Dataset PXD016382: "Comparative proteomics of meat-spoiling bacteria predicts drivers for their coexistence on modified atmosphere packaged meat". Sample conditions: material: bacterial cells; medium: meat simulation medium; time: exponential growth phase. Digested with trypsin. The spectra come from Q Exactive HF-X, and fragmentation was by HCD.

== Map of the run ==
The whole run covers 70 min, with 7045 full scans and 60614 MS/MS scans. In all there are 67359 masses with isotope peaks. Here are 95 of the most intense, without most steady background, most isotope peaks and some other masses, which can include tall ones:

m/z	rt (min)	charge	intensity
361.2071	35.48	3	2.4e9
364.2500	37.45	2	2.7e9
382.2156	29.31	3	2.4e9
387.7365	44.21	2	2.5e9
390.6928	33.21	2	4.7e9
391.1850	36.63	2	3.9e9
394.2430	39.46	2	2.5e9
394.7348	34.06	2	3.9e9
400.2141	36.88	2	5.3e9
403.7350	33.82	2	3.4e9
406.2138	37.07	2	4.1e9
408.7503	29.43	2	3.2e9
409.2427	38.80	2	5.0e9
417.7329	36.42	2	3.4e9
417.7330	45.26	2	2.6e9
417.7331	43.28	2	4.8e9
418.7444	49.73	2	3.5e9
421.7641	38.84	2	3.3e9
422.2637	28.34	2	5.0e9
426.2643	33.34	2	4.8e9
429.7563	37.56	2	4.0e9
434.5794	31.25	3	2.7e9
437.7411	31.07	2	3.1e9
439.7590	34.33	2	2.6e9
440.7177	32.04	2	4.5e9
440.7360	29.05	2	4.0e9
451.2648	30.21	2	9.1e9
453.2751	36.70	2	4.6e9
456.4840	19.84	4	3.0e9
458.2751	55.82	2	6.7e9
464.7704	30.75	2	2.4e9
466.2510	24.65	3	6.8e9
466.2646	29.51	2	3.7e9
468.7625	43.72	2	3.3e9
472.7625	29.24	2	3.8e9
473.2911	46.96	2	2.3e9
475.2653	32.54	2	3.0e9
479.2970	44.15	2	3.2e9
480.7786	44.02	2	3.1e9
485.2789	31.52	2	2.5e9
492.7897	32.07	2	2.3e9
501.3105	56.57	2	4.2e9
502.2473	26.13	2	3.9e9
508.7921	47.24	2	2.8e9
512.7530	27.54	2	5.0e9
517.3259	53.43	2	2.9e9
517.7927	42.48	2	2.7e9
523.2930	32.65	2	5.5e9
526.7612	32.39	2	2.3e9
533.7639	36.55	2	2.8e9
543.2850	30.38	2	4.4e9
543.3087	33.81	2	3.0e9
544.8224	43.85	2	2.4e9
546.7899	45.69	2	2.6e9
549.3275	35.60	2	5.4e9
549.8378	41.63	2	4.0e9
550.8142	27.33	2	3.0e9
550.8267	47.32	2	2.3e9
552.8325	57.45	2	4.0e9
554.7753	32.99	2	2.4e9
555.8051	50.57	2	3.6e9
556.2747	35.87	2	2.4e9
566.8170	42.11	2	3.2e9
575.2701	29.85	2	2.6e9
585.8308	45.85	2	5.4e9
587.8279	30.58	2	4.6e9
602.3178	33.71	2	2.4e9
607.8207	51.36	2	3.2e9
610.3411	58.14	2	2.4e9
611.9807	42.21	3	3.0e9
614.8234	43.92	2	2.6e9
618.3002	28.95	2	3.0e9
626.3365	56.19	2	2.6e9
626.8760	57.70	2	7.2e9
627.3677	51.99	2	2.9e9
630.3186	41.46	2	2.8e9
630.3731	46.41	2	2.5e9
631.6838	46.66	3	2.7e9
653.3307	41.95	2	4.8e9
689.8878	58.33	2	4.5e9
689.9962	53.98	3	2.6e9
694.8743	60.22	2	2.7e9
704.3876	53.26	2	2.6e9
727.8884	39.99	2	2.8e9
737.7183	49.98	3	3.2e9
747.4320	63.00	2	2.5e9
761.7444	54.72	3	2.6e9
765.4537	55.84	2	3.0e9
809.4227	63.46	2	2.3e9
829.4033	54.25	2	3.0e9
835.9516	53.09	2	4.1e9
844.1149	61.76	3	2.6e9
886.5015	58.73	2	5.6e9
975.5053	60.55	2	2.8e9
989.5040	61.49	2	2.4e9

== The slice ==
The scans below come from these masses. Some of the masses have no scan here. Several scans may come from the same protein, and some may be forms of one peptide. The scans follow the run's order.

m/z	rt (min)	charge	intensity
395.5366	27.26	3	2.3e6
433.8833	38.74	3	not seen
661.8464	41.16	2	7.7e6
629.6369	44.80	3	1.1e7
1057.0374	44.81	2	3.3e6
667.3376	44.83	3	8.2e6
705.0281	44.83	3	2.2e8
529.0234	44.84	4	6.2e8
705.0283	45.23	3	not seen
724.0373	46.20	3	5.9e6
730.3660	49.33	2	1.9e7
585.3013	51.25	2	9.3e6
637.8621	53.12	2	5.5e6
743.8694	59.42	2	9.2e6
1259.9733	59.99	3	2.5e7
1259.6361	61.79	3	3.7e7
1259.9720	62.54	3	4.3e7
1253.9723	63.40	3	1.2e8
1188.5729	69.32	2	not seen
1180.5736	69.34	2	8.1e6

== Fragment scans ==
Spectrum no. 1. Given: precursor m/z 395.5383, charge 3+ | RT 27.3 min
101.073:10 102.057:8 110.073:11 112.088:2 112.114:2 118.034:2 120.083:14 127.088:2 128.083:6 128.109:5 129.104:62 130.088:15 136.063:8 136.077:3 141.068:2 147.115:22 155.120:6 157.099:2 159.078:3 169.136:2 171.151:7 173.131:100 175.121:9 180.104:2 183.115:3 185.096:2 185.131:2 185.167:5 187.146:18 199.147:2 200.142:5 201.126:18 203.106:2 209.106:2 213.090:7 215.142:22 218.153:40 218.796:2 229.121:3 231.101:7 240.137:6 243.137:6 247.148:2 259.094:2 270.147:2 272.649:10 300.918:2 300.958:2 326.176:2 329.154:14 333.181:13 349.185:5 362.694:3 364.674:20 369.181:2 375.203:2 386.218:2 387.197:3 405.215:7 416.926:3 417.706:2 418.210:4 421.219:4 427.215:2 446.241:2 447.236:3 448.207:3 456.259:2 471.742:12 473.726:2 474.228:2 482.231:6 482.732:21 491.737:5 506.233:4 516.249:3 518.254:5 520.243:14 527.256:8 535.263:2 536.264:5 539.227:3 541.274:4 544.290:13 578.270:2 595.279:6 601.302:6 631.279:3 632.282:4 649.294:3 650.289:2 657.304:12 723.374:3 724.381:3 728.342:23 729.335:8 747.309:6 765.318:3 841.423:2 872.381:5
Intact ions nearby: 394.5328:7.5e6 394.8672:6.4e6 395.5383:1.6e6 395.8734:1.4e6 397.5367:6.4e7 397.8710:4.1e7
Labelled peaks:
m/z 175.121: y1 +R
m/z 405.215: y3 +TE
m/z 520.243: y4 +D
m/z 657.304: y5 +H
m/z 329.154: y5^2
m/z 728.342: y6 +A
m/z 364.674: y6^2
m/z 841.423: y7 +I
m/z 421.219: y7^2
m/z 471.742: y8^2 +T
m/z 536.264: y9^2 +E
m/z 243.137: b2 +LE
m/z 527.256: y9-18^2
m/z 326.176: b3-18
m/z 215.142: a2
m/z 102.057: E immonium
m/z 110.073: H immonium
m/z 112.088: R-17 immonium
Ranking:
#1 LETIAHDTER (0.99)

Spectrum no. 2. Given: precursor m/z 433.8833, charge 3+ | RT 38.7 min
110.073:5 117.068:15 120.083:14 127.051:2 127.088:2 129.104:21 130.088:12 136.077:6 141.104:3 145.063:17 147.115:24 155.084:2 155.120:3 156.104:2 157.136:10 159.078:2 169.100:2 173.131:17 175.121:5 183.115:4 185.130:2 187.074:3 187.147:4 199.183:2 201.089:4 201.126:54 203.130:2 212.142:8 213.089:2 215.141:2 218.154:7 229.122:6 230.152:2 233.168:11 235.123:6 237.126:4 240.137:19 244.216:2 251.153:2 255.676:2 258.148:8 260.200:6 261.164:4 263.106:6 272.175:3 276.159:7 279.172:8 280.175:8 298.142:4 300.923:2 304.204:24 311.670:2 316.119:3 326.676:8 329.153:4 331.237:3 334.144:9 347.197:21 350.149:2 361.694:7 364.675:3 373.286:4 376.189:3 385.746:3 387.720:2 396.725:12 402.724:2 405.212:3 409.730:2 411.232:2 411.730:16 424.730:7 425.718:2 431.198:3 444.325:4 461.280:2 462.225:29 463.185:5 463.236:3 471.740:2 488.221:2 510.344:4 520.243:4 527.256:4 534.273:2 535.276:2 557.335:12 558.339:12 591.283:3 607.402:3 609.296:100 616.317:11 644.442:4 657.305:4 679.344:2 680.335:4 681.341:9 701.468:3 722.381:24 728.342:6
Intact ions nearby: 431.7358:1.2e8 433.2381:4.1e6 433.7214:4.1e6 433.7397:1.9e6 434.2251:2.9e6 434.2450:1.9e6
Compared with scan 1, this peptide measures about 115.04 Da heavier. The peaks in common include scan 1's y1, y3, y4, y5, y5^2, y6, y6^2 and y8^2.
Labelled peaks:
m/z 175.121: y1 +R
m/z 405.212: y3 +TE
m/z 520.243: y4 +D
m/z 657.305: y5 +H
m/z 329.153: y5^2
m/z 728.342: y6 +A
m/z 364.675: y6^2
m/z 471.740: y8^2 +TI
m/z 229.122: b2 +DL
m/z 527.256: y9-18^2
m/z 201.126: a2
m/z 110.073: H immonium
Ranking:
#1 DLETIAHDTER (0.90)
Looks chimeric with: GSIFDAEK/2 at m/z 433.72, with b2 145.063, y1 147.115, b3 258.148, y2 276.159, y3 347.197, y4 462.225, b6 591.283, y5 609.296, y6 722.381

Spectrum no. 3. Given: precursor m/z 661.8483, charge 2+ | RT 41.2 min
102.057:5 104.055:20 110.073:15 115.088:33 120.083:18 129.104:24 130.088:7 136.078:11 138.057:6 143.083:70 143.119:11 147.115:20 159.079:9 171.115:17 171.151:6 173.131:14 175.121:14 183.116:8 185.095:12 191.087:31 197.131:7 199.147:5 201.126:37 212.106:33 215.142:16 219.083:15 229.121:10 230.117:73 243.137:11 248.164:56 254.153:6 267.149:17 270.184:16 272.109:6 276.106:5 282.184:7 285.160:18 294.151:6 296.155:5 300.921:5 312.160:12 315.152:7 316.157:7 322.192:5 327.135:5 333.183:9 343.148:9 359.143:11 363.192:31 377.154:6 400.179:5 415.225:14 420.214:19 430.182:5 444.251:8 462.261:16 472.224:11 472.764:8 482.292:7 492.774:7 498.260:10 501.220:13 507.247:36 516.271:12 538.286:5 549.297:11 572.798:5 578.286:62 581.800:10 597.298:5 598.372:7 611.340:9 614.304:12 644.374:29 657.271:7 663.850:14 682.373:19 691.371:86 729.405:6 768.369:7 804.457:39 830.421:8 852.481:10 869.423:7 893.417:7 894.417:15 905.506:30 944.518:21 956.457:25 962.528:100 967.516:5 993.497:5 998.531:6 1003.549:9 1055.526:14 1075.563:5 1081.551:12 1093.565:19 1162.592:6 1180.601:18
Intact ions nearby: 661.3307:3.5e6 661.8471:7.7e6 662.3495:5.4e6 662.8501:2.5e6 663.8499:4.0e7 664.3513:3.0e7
Labelled peaks:
m/z 147.115: y1 +K
m/z 333.183: y3 +GE
m/z 420.214: y4 +S
m/z 507.247: y5 +S
m/z 578.286: y6 +A
m/z 691.371: y7 +I
m/z 804.457: y8 +I
m/z 905.506: y9 +T
m/z 962.528: y10 +G
m/z 1093.565: y11 +M
m/z 1180.601: y12 +S
m/z 143.083: b2 +AA
m/z 230.117: b3 +S
m/z 129.104: y1-18
m/z 130.088: y1-17
m/z 316.157: y3-17
m/z 444.251: y9-18^2
m/z 944.518: y10-18
m/z 472.764: y10-18^2
m/z 1075.563: y11-18
m/z 538.286: y11-18^2
m/z 1162.592: y12-18
m/z 581.800: y12-18^2
m/z 212.106: b3-18
m/z 343.148: b4-18
m/z 501.220: b6-18
m/z 614.304: b7-18
m/z 115.088: a2
m/z 159.079: internal AS
m/z 191.087: internal SM-28
m/z 197.131: internal TI-18
m/z 215.142: internal TI
m/z 219.083: internal SM
m/z 276.106: internal SMG
m/z 377.154: internal SMGT
m/z 102.057: E immonium
m/z 104.055: M immonium
Ranking:
#1 AASMGTIIASSGEK (0.90)

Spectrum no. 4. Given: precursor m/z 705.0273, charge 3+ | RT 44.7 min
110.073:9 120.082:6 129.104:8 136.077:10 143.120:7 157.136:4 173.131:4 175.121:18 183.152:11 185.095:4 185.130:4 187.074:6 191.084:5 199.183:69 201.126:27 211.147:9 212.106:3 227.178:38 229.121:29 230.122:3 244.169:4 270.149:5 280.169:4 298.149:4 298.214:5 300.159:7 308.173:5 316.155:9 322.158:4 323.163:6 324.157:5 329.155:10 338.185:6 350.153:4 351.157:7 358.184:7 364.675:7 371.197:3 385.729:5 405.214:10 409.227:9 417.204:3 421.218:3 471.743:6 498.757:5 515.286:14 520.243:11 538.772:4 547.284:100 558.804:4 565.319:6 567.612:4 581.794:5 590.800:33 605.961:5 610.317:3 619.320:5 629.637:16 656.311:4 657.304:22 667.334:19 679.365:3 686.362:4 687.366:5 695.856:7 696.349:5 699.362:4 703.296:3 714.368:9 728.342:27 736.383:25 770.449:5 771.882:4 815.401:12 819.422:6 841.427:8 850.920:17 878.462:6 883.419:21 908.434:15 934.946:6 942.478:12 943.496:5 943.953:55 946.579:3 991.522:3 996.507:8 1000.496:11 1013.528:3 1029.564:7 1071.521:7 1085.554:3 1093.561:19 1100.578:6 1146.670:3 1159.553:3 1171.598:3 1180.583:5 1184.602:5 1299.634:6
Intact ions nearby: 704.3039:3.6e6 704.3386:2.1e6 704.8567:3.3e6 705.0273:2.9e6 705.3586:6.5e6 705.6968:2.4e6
Against scan 2, this peptide measures about 813.43 Da heavier. The peaks in common include that scan's y1, y3, y4, y5, y5^2, y6, y6^2 and y8^2.
Labelled peaks:
m/z 175.121: y1 +R
m/z 405.214: y3 +TE
m/z 520.243: y4 +D
m/z 657.304: y5 +H
m/z 329.155: y5^2
m/z 728.342: y6 +A
m/z 364.675: y6^2
m/z 841.427: y7 +I
m/z 421.218: y7^2
m/z 942.478: y8 +T
m/z 471.743: y8^2
m/z 1071.521: y9 +E
m/z 1184.602: y10 +L
m/z 1299.634: y11 +D
m/z 714.368: y12^2 +K
m/z 771.882: y13^2 +D
m/z 815.401: y14^2 +S
m/z 850.920: y15^2 +A
m/z 908.434: y16^2 +D
m/z 605.961: y16^3
m/z 943.953: y17^2 +A
m/z 629.637: y17^3
m/z 1000.496: y18^2 +L
m/z 667.334: y18^3
m/z 227.178: b2 +IL
m/z 298.214: b3 +A
m/z 1171.598: b11
m/z 934.946: y17-18^2
m/z 199.183: a2
m/z 300.159: internal LAD
m/z 371.197: internal LADA
m/z 110.073: H immonium
Ranking:
#1 ILADASDKDLETIAHDTER (0.99)

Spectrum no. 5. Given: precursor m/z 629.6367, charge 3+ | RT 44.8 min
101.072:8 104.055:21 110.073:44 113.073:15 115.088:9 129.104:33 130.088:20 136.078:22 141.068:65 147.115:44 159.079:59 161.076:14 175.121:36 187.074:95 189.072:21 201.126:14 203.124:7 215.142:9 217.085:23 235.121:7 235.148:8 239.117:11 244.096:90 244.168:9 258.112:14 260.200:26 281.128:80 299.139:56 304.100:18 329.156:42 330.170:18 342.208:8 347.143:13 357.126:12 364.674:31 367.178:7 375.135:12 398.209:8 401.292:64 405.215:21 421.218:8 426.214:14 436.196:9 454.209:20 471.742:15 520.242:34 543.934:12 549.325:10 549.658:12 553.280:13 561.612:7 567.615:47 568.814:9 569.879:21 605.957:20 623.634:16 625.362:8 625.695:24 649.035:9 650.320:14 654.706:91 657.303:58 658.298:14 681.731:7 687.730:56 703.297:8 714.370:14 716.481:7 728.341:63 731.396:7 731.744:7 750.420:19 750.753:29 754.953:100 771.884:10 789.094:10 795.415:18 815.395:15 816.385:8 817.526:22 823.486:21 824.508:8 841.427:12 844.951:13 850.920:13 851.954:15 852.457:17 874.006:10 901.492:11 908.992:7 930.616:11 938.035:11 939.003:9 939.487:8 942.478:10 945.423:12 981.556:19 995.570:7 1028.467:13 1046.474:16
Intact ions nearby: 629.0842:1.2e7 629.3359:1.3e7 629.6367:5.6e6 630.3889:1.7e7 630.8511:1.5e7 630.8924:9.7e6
Compared with scan 4, the neutral mass is about 226.17 Da lighter. The two peak together, so the shorter may have broken off the longer in the ion source. The peaks in common include scan 4's y7^2, y8, y8^2, y12^2, y13^2, y14^2, y15^2 and y16^3. Moved by the same mass: that scan's b11 to 945.423 (b9 here).
Labelled peaks:
m/z 175.121: y1 +R
m/z 405.215: y3 +TE
m/z 520.242: y4 +D
m/z 657.303: y5 +H
m/z 329.156: y5^2
m/z 728.341: y6 +A
m/z 364.674: y6^2
m/z 841.427: y7 +I
m/z 421.218: y7^2
m/z 942.478: y8 +T
m/z 471.742: y8^2
m/z 650.320: y11^2 +DLE
m/z 714.370: y12^2 +K
m/z 771.884: y13^2 +D
m/z 815.395: y14^2 +S
m/z 543.934: y14^3
m/z 850.920: y15^2 +A
m/z 567.615: y15^3
m/z 605.957: y16^3 +D
m/z 187.074: b2 +AD
m/z 258.112: b3 +A
m/z 703.297: b7
m/z 816.385: b8 +L
m/z 945.423: b9 +E
m/z 1046.474: b10 +T
m/z 1028.467: b10-18
m/z 159.079: a2
m/z 623.634: precursor-18^3
m/z 110.073: H immonium
Ranking:
#1 ADASDKDLETIAHDTER (0.99)

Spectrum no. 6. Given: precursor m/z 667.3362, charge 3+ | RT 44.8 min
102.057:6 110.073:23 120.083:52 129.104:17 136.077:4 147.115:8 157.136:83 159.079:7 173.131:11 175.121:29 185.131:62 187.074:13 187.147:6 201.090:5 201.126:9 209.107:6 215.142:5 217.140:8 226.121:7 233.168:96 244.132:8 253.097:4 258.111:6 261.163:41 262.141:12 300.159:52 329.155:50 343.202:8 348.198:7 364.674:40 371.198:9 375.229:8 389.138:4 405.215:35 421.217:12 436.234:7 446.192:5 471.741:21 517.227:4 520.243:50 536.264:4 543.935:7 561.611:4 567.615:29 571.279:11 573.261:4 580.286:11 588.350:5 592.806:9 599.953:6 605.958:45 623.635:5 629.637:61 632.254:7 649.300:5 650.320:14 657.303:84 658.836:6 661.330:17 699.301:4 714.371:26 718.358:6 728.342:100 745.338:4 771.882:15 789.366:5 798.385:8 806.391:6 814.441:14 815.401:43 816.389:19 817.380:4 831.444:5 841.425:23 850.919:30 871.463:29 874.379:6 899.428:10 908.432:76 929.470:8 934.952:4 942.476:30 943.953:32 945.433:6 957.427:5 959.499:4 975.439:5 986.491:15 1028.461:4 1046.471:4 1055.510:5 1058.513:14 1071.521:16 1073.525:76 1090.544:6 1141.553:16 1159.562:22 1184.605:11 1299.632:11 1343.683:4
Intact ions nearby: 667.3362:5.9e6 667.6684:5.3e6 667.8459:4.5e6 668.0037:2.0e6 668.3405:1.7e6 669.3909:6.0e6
Compared with scan 4, the neutral mass is about 113.07 Da lighter. The two peak together, so the shorter may have broken off the longer in the ion source. Shared peaks include that scan's y12^2, y13^2, y14^2, y15^2, y16^2, y16^3, y17^2 and y17^3. Moved by the same mass: scan 4's b11 to 1058.513 (b10 here).
Labelled peaks:
m/z 175.121: y1 +R
m/z 405.215: y3 +TE
m/z 520.243: y4 +D
m/z 657.303: y5 +H
m/z 329.155: y5^2
m/z 728.342: y6 +A
m/z 364.674: y6^2
m/z 841.425: y7 +I
m/z 421.217: y7^2
m/z 942.476: y8 +T
m/z 471.741: y8^2
m/z 1071.521: y9 +E
m/z 536.264: y9^2
m/z 1184.605: y10 +L
m/z 592.806: y10^2
m/z 1299.632: y11 +D
m/z 650.320: y11^2
m/z 714.371: y12^2 +K
m/z 771.882: y13^2 +D
m/z 815.401: y14^2 +S
m/z 850.919: y15^2 +A
m/z 567.615: y15^3
m/z 908.432: y16^2 +D
m/z 605.958: y16^3
m/z 943.953: y17^2 +A
m/z 629.637: y17^3
m/z 185.131: b2 +LA
m/z 300.159: b3 +D
m/z 371.198: b4 +A
m/z 573.261: b6 +SD
m/z 816.389: b8 +KD
m/z 929.470: b9 +L
m/z 1058.513: b10 +E
m/z 1159.562: b11 +T
m/z 580.286: b11^2
m/z 1343.683: b13 +IA
m/z 798.385: b15^2 +HD
m/z 806.391: y14-18^2
m/z 899.428: y16-18^2
m/z 934.952: y17-18^2
m/z 1141.553: b11-18
m/z 571.279: b11-18^2
m/z 157.136: a2
m/z 343.202: a4
m/z 661.330: precursor-18^3
m/z 159.079: internal AS
m/z 187.074: internal AD
m/z 187.147: internal TI-28
m/z 209.107: internal AH
m/z 215.142: internal TI
m/z 244.132: internal DK
m/z 253.097: internal HD
m/z 258.111: internal ADA
m/z 389.138: internal DASD
m/z 446.192: internal SDKD
m/z 102.057: E immonium
m/z 110.073: H immonium
Ranking:
#1 LADASDKDLETIAHDTER (0.99)

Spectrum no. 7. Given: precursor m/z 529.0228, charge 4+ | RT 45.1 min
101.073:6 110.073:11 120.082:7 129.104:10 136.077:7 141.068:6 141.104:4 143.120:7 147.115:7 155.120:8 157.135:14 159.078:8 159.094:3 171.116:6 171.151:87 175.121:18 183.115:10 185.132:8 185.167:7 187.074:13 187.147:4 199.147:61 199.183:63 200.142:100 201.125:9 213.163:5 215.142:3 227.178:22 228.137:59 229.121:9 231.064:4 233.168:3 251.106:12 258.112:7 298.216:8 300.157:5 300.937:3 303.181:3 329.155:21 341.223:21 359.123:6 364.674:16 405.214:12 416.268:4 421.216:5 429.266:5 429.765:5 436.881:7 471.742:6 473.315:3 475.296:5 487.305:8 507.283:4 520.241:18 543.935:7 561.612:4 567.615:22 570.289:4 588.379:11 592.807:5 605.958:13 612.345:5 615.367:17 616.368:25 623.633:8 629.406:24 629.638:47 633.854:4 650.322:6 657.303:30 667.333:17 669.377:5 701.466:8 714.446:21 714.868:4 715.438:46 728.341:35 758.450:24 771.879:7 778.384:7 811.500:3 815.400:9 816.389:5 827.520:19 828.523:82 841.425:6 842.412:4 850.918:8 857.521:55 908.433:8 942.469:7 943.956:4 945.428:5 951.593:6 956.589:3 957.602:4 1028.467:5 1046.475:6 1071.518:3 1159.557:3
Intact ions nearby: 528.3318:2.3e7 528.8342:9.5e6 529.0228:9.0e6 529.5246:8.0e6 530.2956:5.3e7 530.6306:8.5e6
Same neutral mass as scan 4, in a different charge state and at about the same time. Shared peaks include that scan's y13^2, y14^2, y15^2, y16^2, y16^3, y17^2, y17^3 and y18^3.
Labelled peaks:
m/z 175.121: y1 +R
m/z 405.214: y3 +TE
m/z 520.241: y4 +D
m/z 657.303: y5 +H
m/z 329.155: y5^2
m/z 728.341: y6 +A
m/z 364.674: y6^2
m/z 841.425: y7 +I
m/z 421.216: y7^2
m/z 942.469: y8 +T
m/z 471.742: y8^2
m/z 1071.518: y9 +E
m/z 592.807: y10^2 +L
m/z 650.322: y11^2 +D
m/z 771.879: y13^2 +DK
m/z 815.400: y14^2 +S
m/z 543.935: y14^3
m/z 850.918: y15^2 +A
m/z 567.615: y15^3
m/z 908.433: y16^2 +D
m/z 605.958: y16^3
m/z 943.956: y17^2 +A
m/z 629.638: y17^3
m/z 667.333: y18^3 +L
m/z 227.178: b2 +IL
m/z 298.216: b3 +A
m/z 570.289: b16^3
m/z 842.412: y15-17^2
m/z 199.183: a2
m/z 258.112: internal ADA
m/z 300.157: internal LAD
m/z 110.073: H immonium
Ranking:
#1 ILADASDKDLETIAHDTER (0.99)
Looks chimeric with: NIIVQAIQR/2 at m/z 527.83, with b2 228.137, y2 303.181, b3 341.223, y3 416.268, y4 487.305, y5 615.367, y7 827.520

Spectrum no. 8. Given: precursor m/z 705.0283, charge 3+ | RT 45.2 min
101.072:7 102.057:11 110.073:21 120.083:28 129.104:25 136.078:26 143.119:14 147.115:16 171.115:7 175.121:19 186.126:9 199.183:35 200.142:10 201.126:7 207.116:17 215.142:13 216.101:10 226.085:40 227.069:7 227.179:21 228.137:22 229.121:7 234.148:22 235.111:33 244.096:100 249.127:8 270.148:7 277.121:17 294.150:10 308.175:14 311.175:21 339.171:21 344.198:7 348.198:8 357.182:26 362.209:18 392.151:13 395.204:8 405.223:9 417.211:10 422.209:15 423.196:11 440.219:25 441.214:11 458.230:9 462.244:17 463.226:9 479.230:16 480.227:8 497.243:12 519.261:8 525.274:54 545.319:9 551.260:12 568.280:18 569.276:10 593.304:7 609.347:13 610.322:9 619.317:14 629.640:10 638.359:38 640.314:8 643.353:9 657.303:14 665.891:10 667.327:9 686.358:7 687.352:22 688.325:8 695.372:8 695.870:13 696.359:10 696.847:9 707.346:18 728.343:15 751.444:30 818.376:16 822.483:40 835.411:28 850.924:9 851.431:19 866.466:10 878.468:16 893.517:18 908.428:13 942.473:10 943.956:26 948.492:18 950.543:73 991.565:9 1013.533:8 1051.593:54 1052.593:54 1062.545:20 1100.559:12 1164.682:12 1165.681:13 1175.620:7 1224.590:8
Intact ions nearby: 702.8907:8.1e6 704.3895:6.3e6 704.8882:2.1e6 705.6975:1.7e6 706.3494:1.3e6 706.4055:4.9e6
The same neutral mass as scan 7, at another charge and at about the same time. Recurring here: that scan's y1, y5, y6, y8, y15^2, y16^2, y17^2 and y17^3.
Labelled peaks:
m/z 175.121: y1 +R
m/z 657.303: y5
m/z 728.343: y6 +A
m/z 942.473: y8 +TI
m/z 850.924: y15^2
m/z 908.428: y16^2 +D
m/z 943.956: y17^2 +A
m/z 629.640: y17^3
m/z 227.179: b2 +IL
m/z 463.226: y8-17^2
m/z 199.183: a2
m/z 102.057: E immonium
m/z 110.073: H immonium
Ranking:
#1 ILADASDKDLETIAHDTER (0.90)
Looks chimeric with: ENLTGAAIIYQSK/2 at m/z 704.39, with y1 147.115, y2 234.148, b2 244.096, b3 357.182, y3 362.209, b4 458.230, y4 525.274, y5 638.359, y6 751.444, y7 822.483, y8 893.517, y9 950.543, y10 1051.593, y11 1164.682

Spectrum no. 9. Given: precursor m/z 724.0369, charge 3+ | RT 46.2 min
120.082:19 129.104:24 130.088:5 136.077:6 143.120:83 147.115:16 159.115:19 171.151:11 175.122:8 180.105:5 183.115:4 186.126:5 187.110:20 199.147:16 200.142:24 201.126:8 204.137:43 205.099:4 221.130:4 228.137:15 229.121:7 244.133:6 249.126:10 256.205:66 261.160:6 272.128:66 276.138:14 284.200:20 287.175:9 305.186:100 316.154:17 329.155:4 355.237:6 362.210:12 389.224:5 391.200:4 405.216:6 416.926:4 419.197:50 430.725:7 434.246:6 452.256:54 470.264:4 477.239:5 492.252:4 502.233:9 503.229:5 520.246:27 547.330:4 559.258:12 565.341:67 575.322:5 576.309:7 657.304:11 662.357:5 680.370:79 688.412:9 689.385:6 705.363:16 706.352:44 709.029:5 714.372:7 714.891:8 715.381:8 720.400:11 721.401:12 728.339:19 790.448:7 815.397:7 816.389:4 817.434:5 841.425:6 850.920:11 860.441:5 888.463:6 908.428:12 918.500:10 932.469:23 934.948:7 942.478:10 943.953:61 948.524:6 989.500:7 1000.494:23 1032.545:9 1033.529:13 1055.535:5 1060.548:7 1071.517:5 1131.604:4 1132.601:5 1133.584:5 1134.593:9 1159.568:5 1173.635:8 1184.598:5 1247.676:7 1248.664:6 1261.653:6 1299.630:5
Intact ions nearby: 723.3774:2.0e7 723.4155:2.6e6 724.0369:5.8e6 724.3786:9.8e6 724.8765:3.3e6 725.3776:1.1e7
Relative to scan 8, the neutral mass is about 57.03 Da heavier. Shared peaks include scan 8's y1, y5, y6, y8, y15^2, y16^2 and y17^2. Shifted by that mass: that scan's b2 to 284.200.
Labelled peaks:
m/z 175.122: y1 +R
m/z 405.216: y3 +TE
m/z 520.246: y4 +D
m/z 657.304: y5 +H
m/z 329.155: y5^2
m/z 728.339: y6 +A
m/z 841.425: y7 +I
m/z 942.478: y8 +T
m/z 1071.517: y9 +E
m/z 1184.598: y10 +L
m/z 1299.630: y11 +D
m/z 714.372: y12^2 +K
m/z 815.397: y14^2 +SD
m/z 850.920: y15^2 +A
m/z 908.428: y16^2 +D
m/z 943.953: y17^2 +A
m/z 1000.494: y18^2 +L
m/z 284.200: b2 +(cam)-IL
m/z 355.237: b3 +A
m/z 470.264: b4 +D
m/z 502.233: y4-18
m/z 705.363: y12-18^2
m/z 934.948: y17-18^2
m/z 452.256: b4-18
m/z 989.500: b18-18^2
m/z 143.120: a1
m/z 256.205: a2
Ranking:
#1 (cam)-ILADASDKDLETIAHDTER (0.80)

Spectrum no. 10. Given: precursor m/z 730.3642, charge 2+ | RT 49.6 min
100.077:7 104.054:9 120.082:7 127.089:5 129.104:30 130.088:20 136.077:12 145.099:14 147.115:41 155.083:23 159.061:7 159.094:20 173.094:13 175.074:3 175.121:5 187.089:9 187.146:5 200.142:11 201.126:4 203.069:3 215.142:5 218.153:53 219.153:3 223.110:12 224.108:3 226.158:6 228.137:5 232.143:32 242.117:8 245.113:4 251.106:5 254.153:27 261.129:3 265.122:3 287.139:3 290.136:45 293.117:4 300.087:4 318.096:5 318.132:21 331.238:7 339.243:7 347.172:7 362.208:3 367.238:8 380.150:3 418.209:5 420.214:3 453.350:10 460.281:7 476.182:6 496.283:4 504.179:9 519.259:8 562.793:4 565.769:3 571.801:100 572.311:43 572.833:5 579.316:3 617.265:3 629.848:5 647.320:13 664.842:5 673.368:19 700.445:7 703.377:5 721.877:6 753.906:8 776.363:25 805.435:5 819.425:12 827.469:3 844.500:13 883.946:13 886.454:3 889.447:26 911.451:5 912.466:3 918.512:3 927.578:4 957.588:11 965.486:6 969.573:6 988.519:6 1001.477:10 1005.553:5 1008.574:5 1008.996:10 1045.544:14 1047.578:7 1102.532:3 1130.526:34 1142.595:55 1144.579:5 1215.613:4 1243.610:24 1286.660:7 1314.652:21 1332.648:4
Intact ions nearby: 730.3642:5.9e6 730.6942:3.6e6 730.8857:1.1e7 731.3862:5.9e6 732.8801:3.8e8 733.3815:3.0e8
Labelled peaks:
m/z 175.121: y1 +R
m/z 232.143: y2 +G
m/z 347.172: y3 +N(deam)
m/z 418.209: y4 +A
m/z 519.259: y5 +T
m/z 647.320: y6 +Q
m/z 776.363: y7 +E
m/z 889.447: y8 +I
m/z 988.519: y9 +V
m/z 1045.544: y10 +G
m/z 1142.595: y11 +P
m/z 571.801: y11^2
m/z 664.842: y12^2 +W
m/z 318.132: b2 +MW
m/z 562.793: y11-18^2
m/z 290.136: a2
m/z 254.153: internal PGV
m/z 367.238: internal PGVI
m/z 496.283: internal PGVIE
m/z 104.054: M immonium
m/z 159.094: W immonium
Ranking:
#1 MWPGVIEQTAN(deam)GR (0.99)

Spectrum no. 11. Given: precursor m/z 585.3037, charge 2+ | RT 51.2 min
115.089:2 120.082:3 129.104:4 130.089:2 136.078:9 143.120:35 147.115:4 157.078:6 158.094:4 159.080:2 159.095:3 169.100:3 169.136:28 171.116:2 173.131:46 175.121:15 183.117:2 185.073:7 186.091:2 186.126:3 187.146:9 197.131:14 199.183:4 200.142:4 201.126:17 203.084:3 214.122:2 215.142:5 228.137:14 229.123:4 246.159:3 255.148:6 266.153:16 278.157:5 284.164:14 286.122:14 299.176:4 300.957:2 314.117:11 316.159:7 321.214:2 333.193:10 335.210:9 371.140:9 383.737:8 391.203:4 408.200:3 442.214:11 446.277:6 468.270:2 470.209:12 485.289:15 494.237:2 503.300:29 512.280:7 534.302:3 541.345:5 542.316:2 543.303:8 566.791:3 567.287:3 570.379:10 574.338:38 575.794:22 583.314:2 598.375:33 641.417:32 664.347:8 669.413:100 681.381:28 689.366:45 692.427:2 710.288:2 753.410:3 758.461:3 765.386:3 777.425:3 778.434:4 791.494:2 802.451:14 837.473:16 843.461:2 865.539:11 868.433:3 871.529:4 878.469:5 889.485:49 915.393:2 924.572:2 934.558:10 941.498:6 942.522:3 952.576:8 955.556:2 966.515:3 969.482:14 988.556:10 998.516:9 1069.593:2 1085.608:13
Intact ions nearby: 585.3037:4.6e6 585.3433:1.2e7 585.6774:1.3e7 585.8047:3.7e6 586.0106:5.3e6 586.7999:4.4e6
Labelled peaks:
m/z 147.115: y1 +K
m/z 753.410: y6
m/z 868.433: y7 +D
m/z 969.482: y8 +T
m/z 201.126: b2 +SI
m/z 129.104: y1-18
m/z 130.089: y1-17
m/z 503.300: y4-18
m/z 183.117: b2-18
m/z 284.164: b3-18
m/z 173.131: a2
m/z 120.082: F immonium
Ranking:
#1 SITDTMNFIK (0.55)

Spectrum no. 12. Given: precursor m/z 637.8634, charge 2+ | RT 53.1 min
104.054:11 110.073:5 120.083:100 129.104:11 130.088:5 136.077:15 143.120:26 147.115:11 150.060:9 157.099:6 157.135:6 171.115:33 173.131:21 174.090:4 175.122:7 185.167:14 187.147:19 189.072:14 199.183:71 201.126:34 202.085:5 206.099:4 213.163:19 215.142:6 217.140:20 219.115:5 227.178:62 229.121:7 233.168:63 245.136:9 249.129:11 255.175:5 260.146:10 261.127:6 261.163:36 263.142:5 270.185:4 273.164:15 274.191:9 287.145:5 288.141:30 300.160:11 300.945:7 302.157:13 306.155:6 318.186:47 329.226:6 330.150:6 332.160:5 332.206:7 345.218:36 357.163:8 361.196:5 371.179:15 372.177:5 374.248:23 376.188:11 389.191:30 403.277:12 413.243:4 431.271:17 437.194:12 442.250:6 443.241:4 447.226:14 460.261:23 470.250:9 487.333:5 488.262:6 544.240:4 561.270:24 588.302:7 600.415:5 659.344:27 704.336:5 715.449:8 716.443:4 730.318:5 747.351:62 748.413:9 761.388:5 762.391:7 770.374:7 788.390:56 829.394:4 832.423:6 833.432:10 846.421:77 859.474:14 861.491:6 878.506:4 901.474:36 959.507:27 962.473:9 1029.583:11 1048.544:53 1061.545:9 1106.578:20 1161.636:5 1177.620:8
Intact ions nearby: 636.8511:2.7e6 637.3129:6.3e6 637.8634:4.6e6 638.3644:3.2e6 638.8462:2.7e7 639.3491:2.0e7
Labelled peaks:
m/z 147.115: y1 +K
m/z 345.218: y3 +PT
m/z 588.302: y5 +QD
m/z 659.344: y6 +A
m/z 788.390: y7 +E
m/z 901.474: y8 +L
m/z 1048.544: y9 +F
m/z 1161.636: y10 +L
m/z 227.178: b2 +LL
m/z 374.248: b3 +F
m/z 487.333: b4 +L
m/z 129.104: y1-18
m/z 130.088: y1-17
m/z 770.374: y7-18
m/z 199.183: a2
m/z 120.083: F immonium
Ranking:
#1 LLFLEAQDPTK (0.99)

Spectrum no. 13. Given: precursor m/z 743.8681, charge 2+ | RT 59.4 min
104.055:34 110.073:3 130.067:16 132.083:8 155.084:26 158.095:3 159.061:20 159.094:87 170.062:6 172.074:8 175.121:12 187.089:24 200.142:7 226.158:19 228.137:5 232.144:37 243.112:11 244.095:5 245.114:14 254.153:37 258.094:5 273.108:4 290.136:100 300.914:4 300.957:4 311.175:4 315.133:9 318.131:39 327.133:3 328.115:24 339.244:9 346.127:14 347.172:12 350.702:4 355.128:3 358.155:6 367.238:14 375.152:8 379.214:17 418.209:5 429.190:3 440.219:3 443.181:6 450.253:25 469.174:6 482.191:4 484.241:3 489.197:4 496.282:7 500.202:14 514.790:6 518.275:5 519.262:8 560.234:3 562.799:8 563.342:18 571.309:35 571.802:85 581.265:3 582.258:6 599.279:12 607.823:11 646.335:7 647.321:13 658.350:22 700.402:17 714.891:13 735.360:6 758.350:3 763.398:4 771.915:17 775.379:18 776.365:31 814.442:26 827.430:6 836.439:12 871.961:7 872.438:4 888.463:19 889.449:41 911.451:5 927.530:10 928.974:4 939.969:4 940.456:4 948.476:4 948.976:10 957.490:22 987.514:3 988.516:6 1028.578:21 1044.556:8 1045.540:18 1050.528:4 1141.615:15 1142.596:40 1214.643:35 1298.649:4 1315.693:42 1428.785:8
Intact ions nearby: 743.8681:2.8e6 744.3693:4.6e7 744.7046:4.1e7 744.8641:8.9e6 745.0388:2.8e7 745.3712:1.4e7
Labelled peaks:
m/z 175.121: y1 +R
m/z 232.144: y2 +G
m/z 518.275: y5 +TAN
m/z 646.335: y6 +Q
m/z 775.379: y7 +E
m/z 888.463: y8 +I
m/z 1044.556: y10 +GV
m/z 1141.615: y11 +P
m/z 571.309: y11^2
m/z 346.127: b2 +(fo)-MW
m/z 443.181: b3 +P
m/z 500.202: b4 +G
m/z 158.095: y1-17
m/z 758.350: y7-17
m/z 562.799: y11-17^2
m/z 328.115: b2-18
m/z 482.191: b4-18
m/z 581.265: b5-18
m/z 318.131: a2
m/z 735.360: precursor-17^2
m/z 243.112: internal ANG
m/z 254.153: internal PGV
m/z 367.238: internal PGVI
m/z 496.282: internal PGVIE
m/z 104.055: M immonium
m/z 159.094: W immonium
Ranking:
#1 (fo)-MWPGVIEQTANGR (0.80)

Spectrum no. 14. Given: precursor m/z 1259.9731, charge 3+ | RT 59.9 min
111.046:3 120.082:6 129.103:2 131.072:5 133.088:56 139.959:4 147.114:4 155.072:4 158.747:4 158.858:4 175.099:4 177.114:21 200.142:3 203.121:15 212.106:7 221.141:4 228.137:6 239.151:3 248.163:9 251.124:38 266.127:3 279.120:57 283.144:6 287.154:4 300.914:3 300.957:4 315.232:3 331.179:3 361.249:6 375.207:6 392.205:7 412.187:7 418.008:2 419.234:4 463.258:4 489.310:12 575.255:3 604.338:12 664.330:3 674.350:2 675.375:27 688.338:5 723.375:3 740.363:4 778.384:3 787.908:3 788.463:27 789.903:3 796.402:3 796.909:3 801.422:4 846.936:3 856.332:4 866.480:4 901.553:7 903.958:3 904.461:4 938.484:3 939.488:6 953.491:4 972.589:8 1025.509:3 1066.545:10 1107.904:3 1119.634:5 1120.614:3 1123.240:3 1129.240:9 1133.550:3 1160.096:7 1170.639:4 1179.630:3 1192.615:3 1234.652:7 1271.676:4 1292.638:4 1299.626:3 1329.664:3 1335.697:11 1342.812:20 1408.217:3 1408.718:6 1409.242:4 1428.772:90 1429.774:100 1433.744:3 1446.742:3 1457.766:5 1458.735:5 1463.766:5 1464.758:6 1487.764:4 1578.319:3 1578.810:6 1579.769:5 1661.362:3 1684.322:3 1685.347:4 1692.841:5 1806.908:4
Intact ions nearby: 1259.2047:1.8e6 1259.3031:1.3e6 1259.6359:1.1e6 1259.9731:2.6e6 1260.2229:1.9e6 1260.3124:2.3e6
Labelled peaks:
m/z 147.114: y1 +K
m/z 248.163: y2 +T
m/z 361.249: y3 +L
m/z 489.310: y4 +Q
m/z 604.338: y5 +D
m/z 675.375: y6 +A
m/z 788.463: y7 +I
m/z 901.553: y8 +I
m/z 972.589: y9 +A
m/z 1119.634: y10 +M(ox)
m/z 1234.652: y11 +D
m/z 1335.697: y12 +T
m/z 1463.766: y13 +Q
m/z 796.402: y14^2 +Q
m/z 1692.841: y15 +T
m/z 846.936: y15^2
m/z 1806.908: y17 +GG
m/z 903.958: y17^2
m/z 953.491: y18^2 +V
m/z 1160.096: y23^2
m/z 1292.638: y25^2 +HQ
m/z 279.120: b2 +FM
m/z 392.205: b3 +L
m/z 674.350: b6 +PNA
m/z 1192.615: b10
m/z 1329.664: b11 +H
m/z 129.103: y1-18
m/z 1446.742: y13-17
m/z 723.375: y13-18^2
m/z 787.908: y14-17^2
m/z 1578.319: y30-18^2
m/z 1578.810: y30-17^2
m/z 1684.322: y32-17^2
m/z 251.124: a2
m/z 228.137: internal GAV
m/z 283.144: internal PNA
m/z 412.187: internal PNAE
m/z 575.255: internal PNAEY
m/z 688.338: internal PNAEYL
m/z 120.082: F immonium
m/z 796.909: y14^2+i
m/z 904.461: y17^2+i
m/z 1464.758: y13+i
Ranking:
#1 FMLPNAEYLIHQPMGGAVGGTQQTDM(ox)AIIADQLTK with an M+2 precursor (0.65)
#2 FMLPNAEYLIHQ(deam)PMGGAVGGTQQTDM(ox)AIIADQLTK with an M+1 precursor (0.30)

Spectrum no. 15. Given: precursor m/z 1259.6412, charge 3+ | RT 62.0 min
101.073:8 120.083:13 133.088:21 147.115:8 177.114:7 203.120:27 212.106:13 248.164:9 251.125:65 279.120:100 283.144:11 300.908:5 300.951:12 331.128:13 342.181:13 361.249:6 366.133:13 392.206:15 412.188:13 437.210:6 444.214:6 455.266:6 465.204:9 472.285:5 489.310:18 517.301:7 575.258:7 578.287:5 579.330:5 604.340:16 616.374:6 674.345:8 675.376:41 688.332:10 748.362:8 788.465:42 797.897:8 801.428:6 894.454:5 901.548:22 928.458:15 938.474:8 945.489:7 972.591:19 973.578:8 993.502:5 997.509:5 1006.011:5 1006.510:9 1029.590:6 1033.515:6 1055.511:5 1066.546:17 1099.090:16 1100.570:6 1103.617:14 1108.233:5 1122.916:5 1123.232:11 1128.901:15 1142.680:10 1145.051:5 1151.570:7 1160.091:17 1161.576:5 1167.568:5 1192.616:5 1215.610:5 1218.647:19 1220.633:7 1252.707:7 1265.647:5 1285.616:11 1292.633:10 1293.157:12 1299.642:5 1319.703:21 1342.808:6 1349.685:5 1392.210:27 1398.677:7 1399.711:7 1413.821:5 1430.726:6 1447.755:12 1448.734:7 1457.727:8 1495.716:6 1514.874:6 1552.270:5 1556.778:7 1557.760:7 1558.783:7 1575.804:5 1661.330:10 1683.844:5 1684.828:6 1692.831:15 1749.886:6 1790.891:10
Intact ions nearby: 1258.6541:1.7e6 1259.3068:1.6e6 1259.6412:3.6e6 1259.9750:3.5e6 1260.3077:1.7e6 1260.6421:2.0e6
Labelled peaks:
m/z 147.115: y1 +K
m/z 248.164: y2 +T
m/z 361.249: y3 +L
m/z 489.310: y4 +Q
m/z 604.340: y5 +D
m/z 675.376: y6 +A
m/z 788.465: y7 +I
m/z 901.548: y8 +I
m/z 972.591: y9 +A
m/z 1103.617: y10 +M
m/z 1218.647: y11 +D
m/z 1319.703: y12 +T
m/z 1447.755: y13 +Q
m/z 1575.804: y14 +Q
m/z 1790.891: y17 +GGT
m/z 945.489: y18^2 +V
m/z 1160.091: y23^2
m/z 1292.633: y25^2 +HQ
m/z 1692.831: y32^2
m/z 1128.901: y32^3
m/z 279.120: b2 +FM
m/z 392.206: b3 +L
m/z 674.345: b6 +PNA
m/z 1192.616: b10
m/z 1457.727: b12 +HQ
m/z 993.502: b18^2
m/z 472.285: y4-17
m/z 1430.726: y13-17
m/z 1558.783: y14-17
m/z 1151.570: y23-17^2
m/z 1215.610: y24-17^2
m/z 1683.844: y32-18^2
m/z 1684.828: b14-17
m/z 251.125: a2
m/z 212.106: internal PN
m/z 283.144: internal PNA
m/z 412.188: internal PNAE
m/z 575.258: internal PNAEY
m/z 101.073: Q immonium
m/z 120.083: F immonium
Ranking:
#1 FMLPNAEYLIHQPM(ox)GGAVGGTQQTDMAIIADQLTK with an M+1 precursor (0.95)

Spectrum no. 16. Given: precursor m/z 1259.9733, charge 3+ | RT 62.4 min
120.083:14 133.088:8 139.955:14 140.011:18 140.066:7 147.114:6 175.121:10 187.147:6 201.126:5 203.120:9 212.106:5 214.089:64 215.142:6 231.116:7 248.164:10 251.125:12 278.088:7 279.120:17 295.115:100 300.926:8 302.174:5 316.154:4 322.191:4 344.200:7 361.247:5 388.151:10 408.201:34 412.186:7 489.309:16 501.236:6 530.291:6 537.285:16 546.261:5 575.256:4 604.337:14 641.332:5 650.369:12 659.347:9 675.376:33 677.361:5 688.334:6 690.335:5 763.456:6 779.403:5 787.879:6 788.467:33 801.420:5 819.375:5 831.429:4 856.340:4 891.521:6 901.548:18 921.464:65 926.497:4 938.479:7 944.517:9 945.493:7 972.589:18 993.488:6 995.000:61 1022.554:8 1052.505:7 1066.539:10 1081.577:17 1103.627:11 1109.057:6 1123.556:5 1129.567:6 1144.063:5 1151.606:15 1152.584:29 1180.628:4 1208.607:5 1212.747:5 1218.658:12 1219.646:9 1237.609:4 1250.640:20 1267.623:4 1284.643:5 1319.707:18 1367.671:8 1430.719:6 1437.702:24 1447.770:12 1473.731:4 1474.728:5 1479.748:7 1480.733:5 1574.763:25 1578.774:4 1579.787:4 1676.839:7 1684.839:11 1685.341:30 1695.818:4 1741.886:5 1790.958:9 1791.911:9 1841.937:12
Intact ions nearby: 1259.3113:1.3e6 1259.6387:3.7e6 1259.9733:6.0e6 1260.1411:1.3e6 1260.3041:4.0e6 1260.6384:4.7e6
Labelled peaks:
m/z 147.114: y1 +K
m/z 248.164: y2 +T
m/z 361.247: y3 +L
m/z 489.309: y4 +Q
m/z 604.337: y5 +D
m/z 675.376: y6 +A
m/z 788.467: y7 +I
m/z 901.548: y8 +I
m/z 972.589: y9 +A
m/z 1103.627: y10 +M
m/z 1218.658: y11 +D
m/z 1319.707: y12 +T
m/z 1447.770: y13 +Q
m/z 1791.911: y17
m/z 1152.584: y23^2
m/z 1479.748: y28^2
m/z 1579.787: y30^2 +AE
m/z 1685.341: y32^2 +PN
m/z 1741.886: y33^2 +L
m/z 295.115: b2 +FM(ox)
m/z 408.201: b3 +L
m/z 690.335: b6 +PNA
m/z 819.375: b7 +E
m/z 1208.607: b10 +YLI
m/z 1473.731: b12 +HQ
m/z 993.488: b18^2
m/z 1430.719: y13-17
m/z 1144.063: y23-17^2
m/z 1676.839: y32-17^2
m/z 231.116: b2-64
m/z 344.200: b3-64
m/z 1578.774: b30-17^2
m/z 1180.628: a10
m/z 412.186: internal PNAE
m/z 575.256: internal PNAEY
m/z 688.334: internal PNAEYL
m/z 120.083: F immonium
m/z 1474.728: b12+i
Ranking:
#1 FM(ox)LPNAEYLIHQPMGGAVGGTQ(deam)QTDMAIIADQLTK with an M+1 precursor (0.70)
#2 FM(ox)LPNAEYLIHQPMGGAVGGTQQTDMAIIADQLTK with an M+2 precursor (0.10)

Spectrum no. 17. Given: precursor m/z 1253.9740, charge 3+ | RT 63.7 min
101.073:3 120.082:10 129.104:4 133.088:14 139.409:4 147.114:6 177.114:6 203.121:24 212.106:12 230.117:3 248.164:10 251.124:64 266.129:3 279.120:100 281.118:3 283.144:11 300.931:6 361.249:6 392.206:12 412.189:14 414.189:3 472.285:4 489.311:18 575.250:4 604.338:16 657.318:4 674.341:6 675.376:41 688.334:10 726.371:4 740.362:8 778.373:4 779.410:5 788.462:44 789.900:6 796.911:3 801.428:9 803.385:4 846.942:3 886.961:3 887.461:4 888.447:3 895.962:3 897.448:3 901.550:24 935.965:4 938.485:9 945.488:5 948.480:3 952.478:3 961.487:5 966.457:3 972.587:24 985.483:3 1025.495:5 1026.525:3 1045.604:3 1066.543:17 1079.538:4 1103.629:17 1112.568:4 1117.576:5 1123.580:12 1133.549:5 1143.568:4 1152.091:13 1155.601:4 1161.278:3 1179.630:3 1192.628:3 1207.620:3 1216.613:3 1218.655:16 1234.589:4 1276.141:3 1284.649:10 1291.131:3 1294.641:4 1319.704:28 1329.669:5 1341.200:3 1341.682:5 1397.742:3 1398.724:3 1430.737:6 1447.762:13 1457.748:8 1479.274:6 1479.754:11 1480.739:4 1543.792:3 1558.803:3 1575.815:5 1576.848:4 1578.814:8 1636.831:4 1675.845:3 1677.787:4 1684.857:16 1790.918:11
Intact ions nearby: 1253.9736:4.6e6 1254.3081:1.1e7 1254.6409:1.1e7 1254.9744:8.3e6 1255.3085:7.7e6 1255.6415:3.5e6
Labelled peaks:
m/z 147.114: y1 +K
m/z 248.164: y2 +T
m/z 361.249: y3 +L
m/z 489.311: y4 +Q
m/z 604.338: y5 +D
m/z 675.376: y6 +A
m/z 788.462: y7 +I
m/z 901.550: y8 +I
m/z 972.587: y9 +A
m/z 1103.629: y10 +M
m/z 1218.655: y11 +D
m/z 1319.704: y12 +T
m/z 1447.762: y13 +Q
m/z 1575.815: y14 +Q
m/z 1790.918: y17 +GGT
m/z 895.962: y17^2
m/z 1152.091: y23^2
m/z 1284.649: y25^2 +HQ
m/z 1341.200: y26^2 +I
m/z 1397.742: y27^2 +L
m/z 1479.274: y28^2 +Y
m/z 1543.792: y29^2 +E
m/z 1684.857: y32^2 +PNA
m/z 1123.580: y32^3
m/z 279.120: b2 +FM
m/z 392.206: b3 +L
m/z 674.341: b6 +PNA
m/z 803.385: b7 +E
m/z 966.457: b8 +Y
m/z 1079.538: b9 +L
m/z 1192.628: b10 +I
m/z 1457.748: b12 +HQ
m/z 935.965: b17^2
m/z 129.104: y1-18
m/z 472.285: y4-17
m/z 1430.737: y13-17
m/z 1558.803: y14-17
m/z 779.410: y14-18^2
m/z 886.961: y17-18^2
m/z 1143.568: y23-17^2
m/z 1276.141: y25-17^2
m/z 1675.845: y32-18^2
m/z 657.318: b6-17
m/z 251.124: a2
m/z 212.106: internal PN
m/z 230.117: internal TQ
m/z 266.129: internal HQ
m/z 283.144: internal PNA
m/z 412.189: internal PNAE
m/z 414.189: internal QPMG
m/z 575.250: internal PNAEY
m/z 101.073: Q immonium
m/z 120.082: F immonium
m/z 887.461: y17-18^2+i
Ranking:
#1 FMLPNAEYLIHQPMGGAVGGTQQTDMAIIADQLTK (0.99)

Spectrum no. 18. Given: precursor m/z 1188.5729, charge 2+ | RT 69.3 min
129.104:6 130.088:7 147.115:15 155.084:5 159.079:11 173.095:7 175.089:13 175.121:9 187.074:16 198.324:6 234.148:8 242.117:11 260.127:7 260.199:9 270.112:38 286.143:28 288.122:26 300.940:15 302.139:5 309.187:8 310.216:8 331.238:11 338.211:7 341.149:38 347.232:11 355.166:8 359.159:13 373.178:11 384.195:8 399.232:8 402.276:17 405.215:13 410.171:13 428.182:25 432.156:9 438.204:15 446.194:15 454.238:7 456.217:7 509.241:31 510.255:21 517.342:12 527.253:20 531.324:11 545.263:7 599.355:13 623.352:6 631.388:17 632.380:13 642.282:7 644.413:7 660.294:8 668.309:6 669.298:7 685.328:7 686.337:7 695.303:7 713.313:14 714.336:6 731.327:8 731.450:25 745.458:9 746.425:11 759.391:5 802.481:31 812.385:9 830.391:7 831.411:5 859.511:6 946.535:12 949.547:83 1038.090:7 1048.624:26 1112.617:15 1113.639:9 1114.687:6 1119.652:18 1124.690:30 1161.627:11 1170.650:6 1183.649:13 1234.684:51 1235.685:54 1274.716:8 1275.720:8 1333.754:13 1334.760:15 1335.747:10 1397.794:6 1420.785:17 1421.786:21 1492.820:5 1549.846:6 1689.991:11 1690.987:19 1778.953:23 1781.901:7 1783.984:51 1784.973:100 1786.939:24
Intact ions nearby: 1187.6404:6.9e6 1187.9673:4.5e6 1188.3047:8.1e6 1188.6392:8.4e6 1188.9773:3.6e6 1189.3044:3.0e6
Labelled peaks:
m/z 147.115: y1 +K
m/z 234.148: y2 +S
m/z 347.232: y3 +L
m/z 517.342: y5 +GI
m/z 745.458: y7 +ID
m/z 949.547: y9 +GF
m/z 1112.617: y10 +Y
m/z 1183.649: y11 +A
m/z 1397.794: y13 +TL
m/z 129.104: y1-18
m/z 130.088: y1-17
Ranking:
#1 DNWM(ox)SAEETLAYGFIDGILSK (0.85)

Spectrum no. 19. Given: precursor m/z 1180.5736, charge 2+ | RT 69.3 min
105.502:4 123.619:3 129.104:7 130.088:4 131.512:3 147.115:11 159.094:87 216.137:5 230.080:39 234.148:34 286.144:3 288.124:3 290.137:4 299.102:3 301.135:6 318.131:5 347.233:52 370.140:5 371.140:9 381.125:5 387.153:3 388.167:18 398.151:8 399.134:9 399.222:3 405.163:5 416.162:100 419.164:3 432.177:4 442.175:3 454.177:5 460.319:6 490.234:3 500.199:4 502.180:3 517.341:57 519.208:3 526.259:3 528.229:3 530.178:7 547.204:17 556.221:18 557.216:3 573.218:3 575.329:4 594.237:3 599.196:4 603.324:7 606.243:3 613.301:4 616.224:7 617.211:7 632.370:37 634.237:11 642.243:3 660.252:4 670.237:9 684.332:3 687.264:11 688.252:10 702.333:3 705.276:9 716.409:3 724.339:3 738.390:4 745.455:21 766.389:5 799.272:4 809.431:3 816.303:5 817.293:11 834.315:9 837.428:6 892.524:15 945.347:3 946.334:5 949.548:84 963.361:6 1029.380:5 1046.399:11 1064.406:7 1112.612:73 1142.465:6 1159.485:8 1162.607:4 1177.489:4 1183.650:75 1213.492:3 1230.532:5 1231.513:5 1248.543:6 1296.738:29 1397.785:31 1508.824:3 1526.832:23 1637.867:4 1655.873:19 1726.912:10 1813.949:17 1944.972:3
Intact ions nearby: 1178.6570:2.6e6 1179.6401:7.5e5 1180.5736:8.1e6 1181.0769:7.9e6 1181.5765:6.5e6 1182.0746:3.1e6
Relative to scan 18, the neutral mass is about 16.00 Da lighter. Recurring here: that scan's y2, y3, y5, y7, y9, y10, y11 and y13.
Labelled peaks:
m/z 147.115: y1 +K
m/z 234.148: y2 +S
m/z 347.233: y3 +L
m/z 460.319: y4 +I
m/z 517.341: y5 +G
m/z 632.370: y6 +D
m/z 745.455: y7 +I
m/z 892.524: y8 +F
m/z 949.548: y9 +G
m/z 1112.612: y10 +Y
m/z 1183.650: y11 +A
m/z 1296.738: y12 +L
m/z 1397.785: y13 +T
m/z 1526.832: y14 +E
m/z 1655.873: y15 +E
m/z 1726.912: y16 +A
m/z 1813.949: y17 +S
m/z 1944.972: y18 +M
m/z 230.080: b2 +DN
m/z 416.162: b3 +W
m/z 547.204: b4 +M
m/z 634.237: b5 +S
m/z 705.276: b6 +A
m/z 834.315: b7 +E
m/z 963.361: b8 +E
m/z 1064.406: b9 +T
m/z 1177.489: b10 +L
m/z 1248.543: b11 +A
m/z 129.104: y1-18
m/z 130.088: y1-17
m/z 216.137: y2-18
m/z 1508.824: y14-18
m/z 1637.867: y15-18
m/z 398.151: b3-18
m/z 399.134: b3-17
m/z 530.178: b4-17
m/z 616.224: b5-18
m/z 617.211: b5-17
m/z 687.264: b6-18
m/z 688.252: b6-17
m/z 816.303: b7-18
m/z 817.293: b7-17
m/z 945.347: b8-18
m/z 946.334: b8-17
m/z 1046.399: b9-18
m/z 1159.485: b10-18
m/z 1230.532: b11-18
m/z 1231.513: b11-17
m/z 388.167: a3
m/z 519.208: a4
m/z 606.243: a5
m/z 286.144: internal IDG
m/z 288.124: internal SAE
m/z 290.137: internal WM-28
m/z 301.135: internal NW
m/z 318.131: internal WM
m/z 387.153: internal WMS-18
m/z 405.163: internal WMS
m/z 419.164: internal MSAE
m/z 432.177: internal NWM
m/z 159.094: W immonium
Ranking:
#1 DNWMSAEETLAYGFIDGILSK (0.99)

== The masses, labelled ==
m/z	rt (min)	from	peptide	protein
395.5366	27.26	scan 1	LETIAHDTER	clpP
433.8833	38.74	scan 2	DLETIAHDTER	clpP
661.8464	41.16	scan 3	AASMGTIIASSGEK	clpP
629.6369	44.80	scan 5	ADASDKDLETIAHDTER	clpP
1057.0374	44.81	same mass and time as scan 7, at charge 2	ILADASDKDLETIAHDTER	clpP
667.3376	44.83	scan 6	LADASDKDLETIAHDTER	clpP
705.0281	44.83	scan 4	ILADASDKDLETIAHDTER	clpP
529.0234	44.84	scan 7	ILADASDKDLETIAHDTER	clpP
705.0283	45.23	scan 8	ILADASDKDLETIAHDTER	clpP
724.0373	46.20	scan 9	(cam)-ILADASDKDLETIAHDTER (uncertain)	clpP, if the peptide is right
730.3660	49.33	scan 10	MWPGVIEQTAN(deam)GR	clpP
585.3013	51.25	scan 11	SITDTMNFIK (uncertain)	clpP, if the peptide is right
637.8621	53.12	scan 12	LLFLEAQDPTK	clpP
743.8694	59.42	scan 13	(fo)-MWPGVIEQTANGR (uncertain)	clpP, if the peptide is right
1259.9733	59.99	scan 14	FMLPNAEYLIHQPMGGAVGGTQQTDM(ox)AIIADQLTK with an M+2 precursor (uncertain)	clpP
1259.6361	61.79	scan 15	FMLPNAEYLIHQPM(ox)GGAVGGTQQTDMAIIADQLTK with an M+1 precursor	clpP
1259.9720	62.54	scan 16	FM(ox)LPNAEYLIHQPMGGAVGGTQ(deam)QTDMAIIADQLTK with an M+1 precursor (uncertain)	clpP, if the peptide is right
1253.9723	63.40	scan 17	FMLPNAEYLIHQPMGGAVGGTQQTDMAIIADQLTK	clpP
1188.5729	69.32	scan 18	DNWM(ox)SAEETLAYGFIDGILSK	clpP
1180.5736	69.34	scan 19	DNWMSAEETLAYGFIDGILSK	clpP

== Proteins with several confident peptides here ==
- Scans 1, 2, 3, 4, 5, 6, 7, 8, 10, 12, 14, 15, 17, 18 and 19: 10 peptides of ATP-dependent Clp protease proteolytic subunit (clpP, A0ABP2B4R6). These scans cover residues 1-13, 46-56, 94-107, 111-145 and 153-192 of its 200 residues. Scans 9, 11, 13 and 16 may belong here too.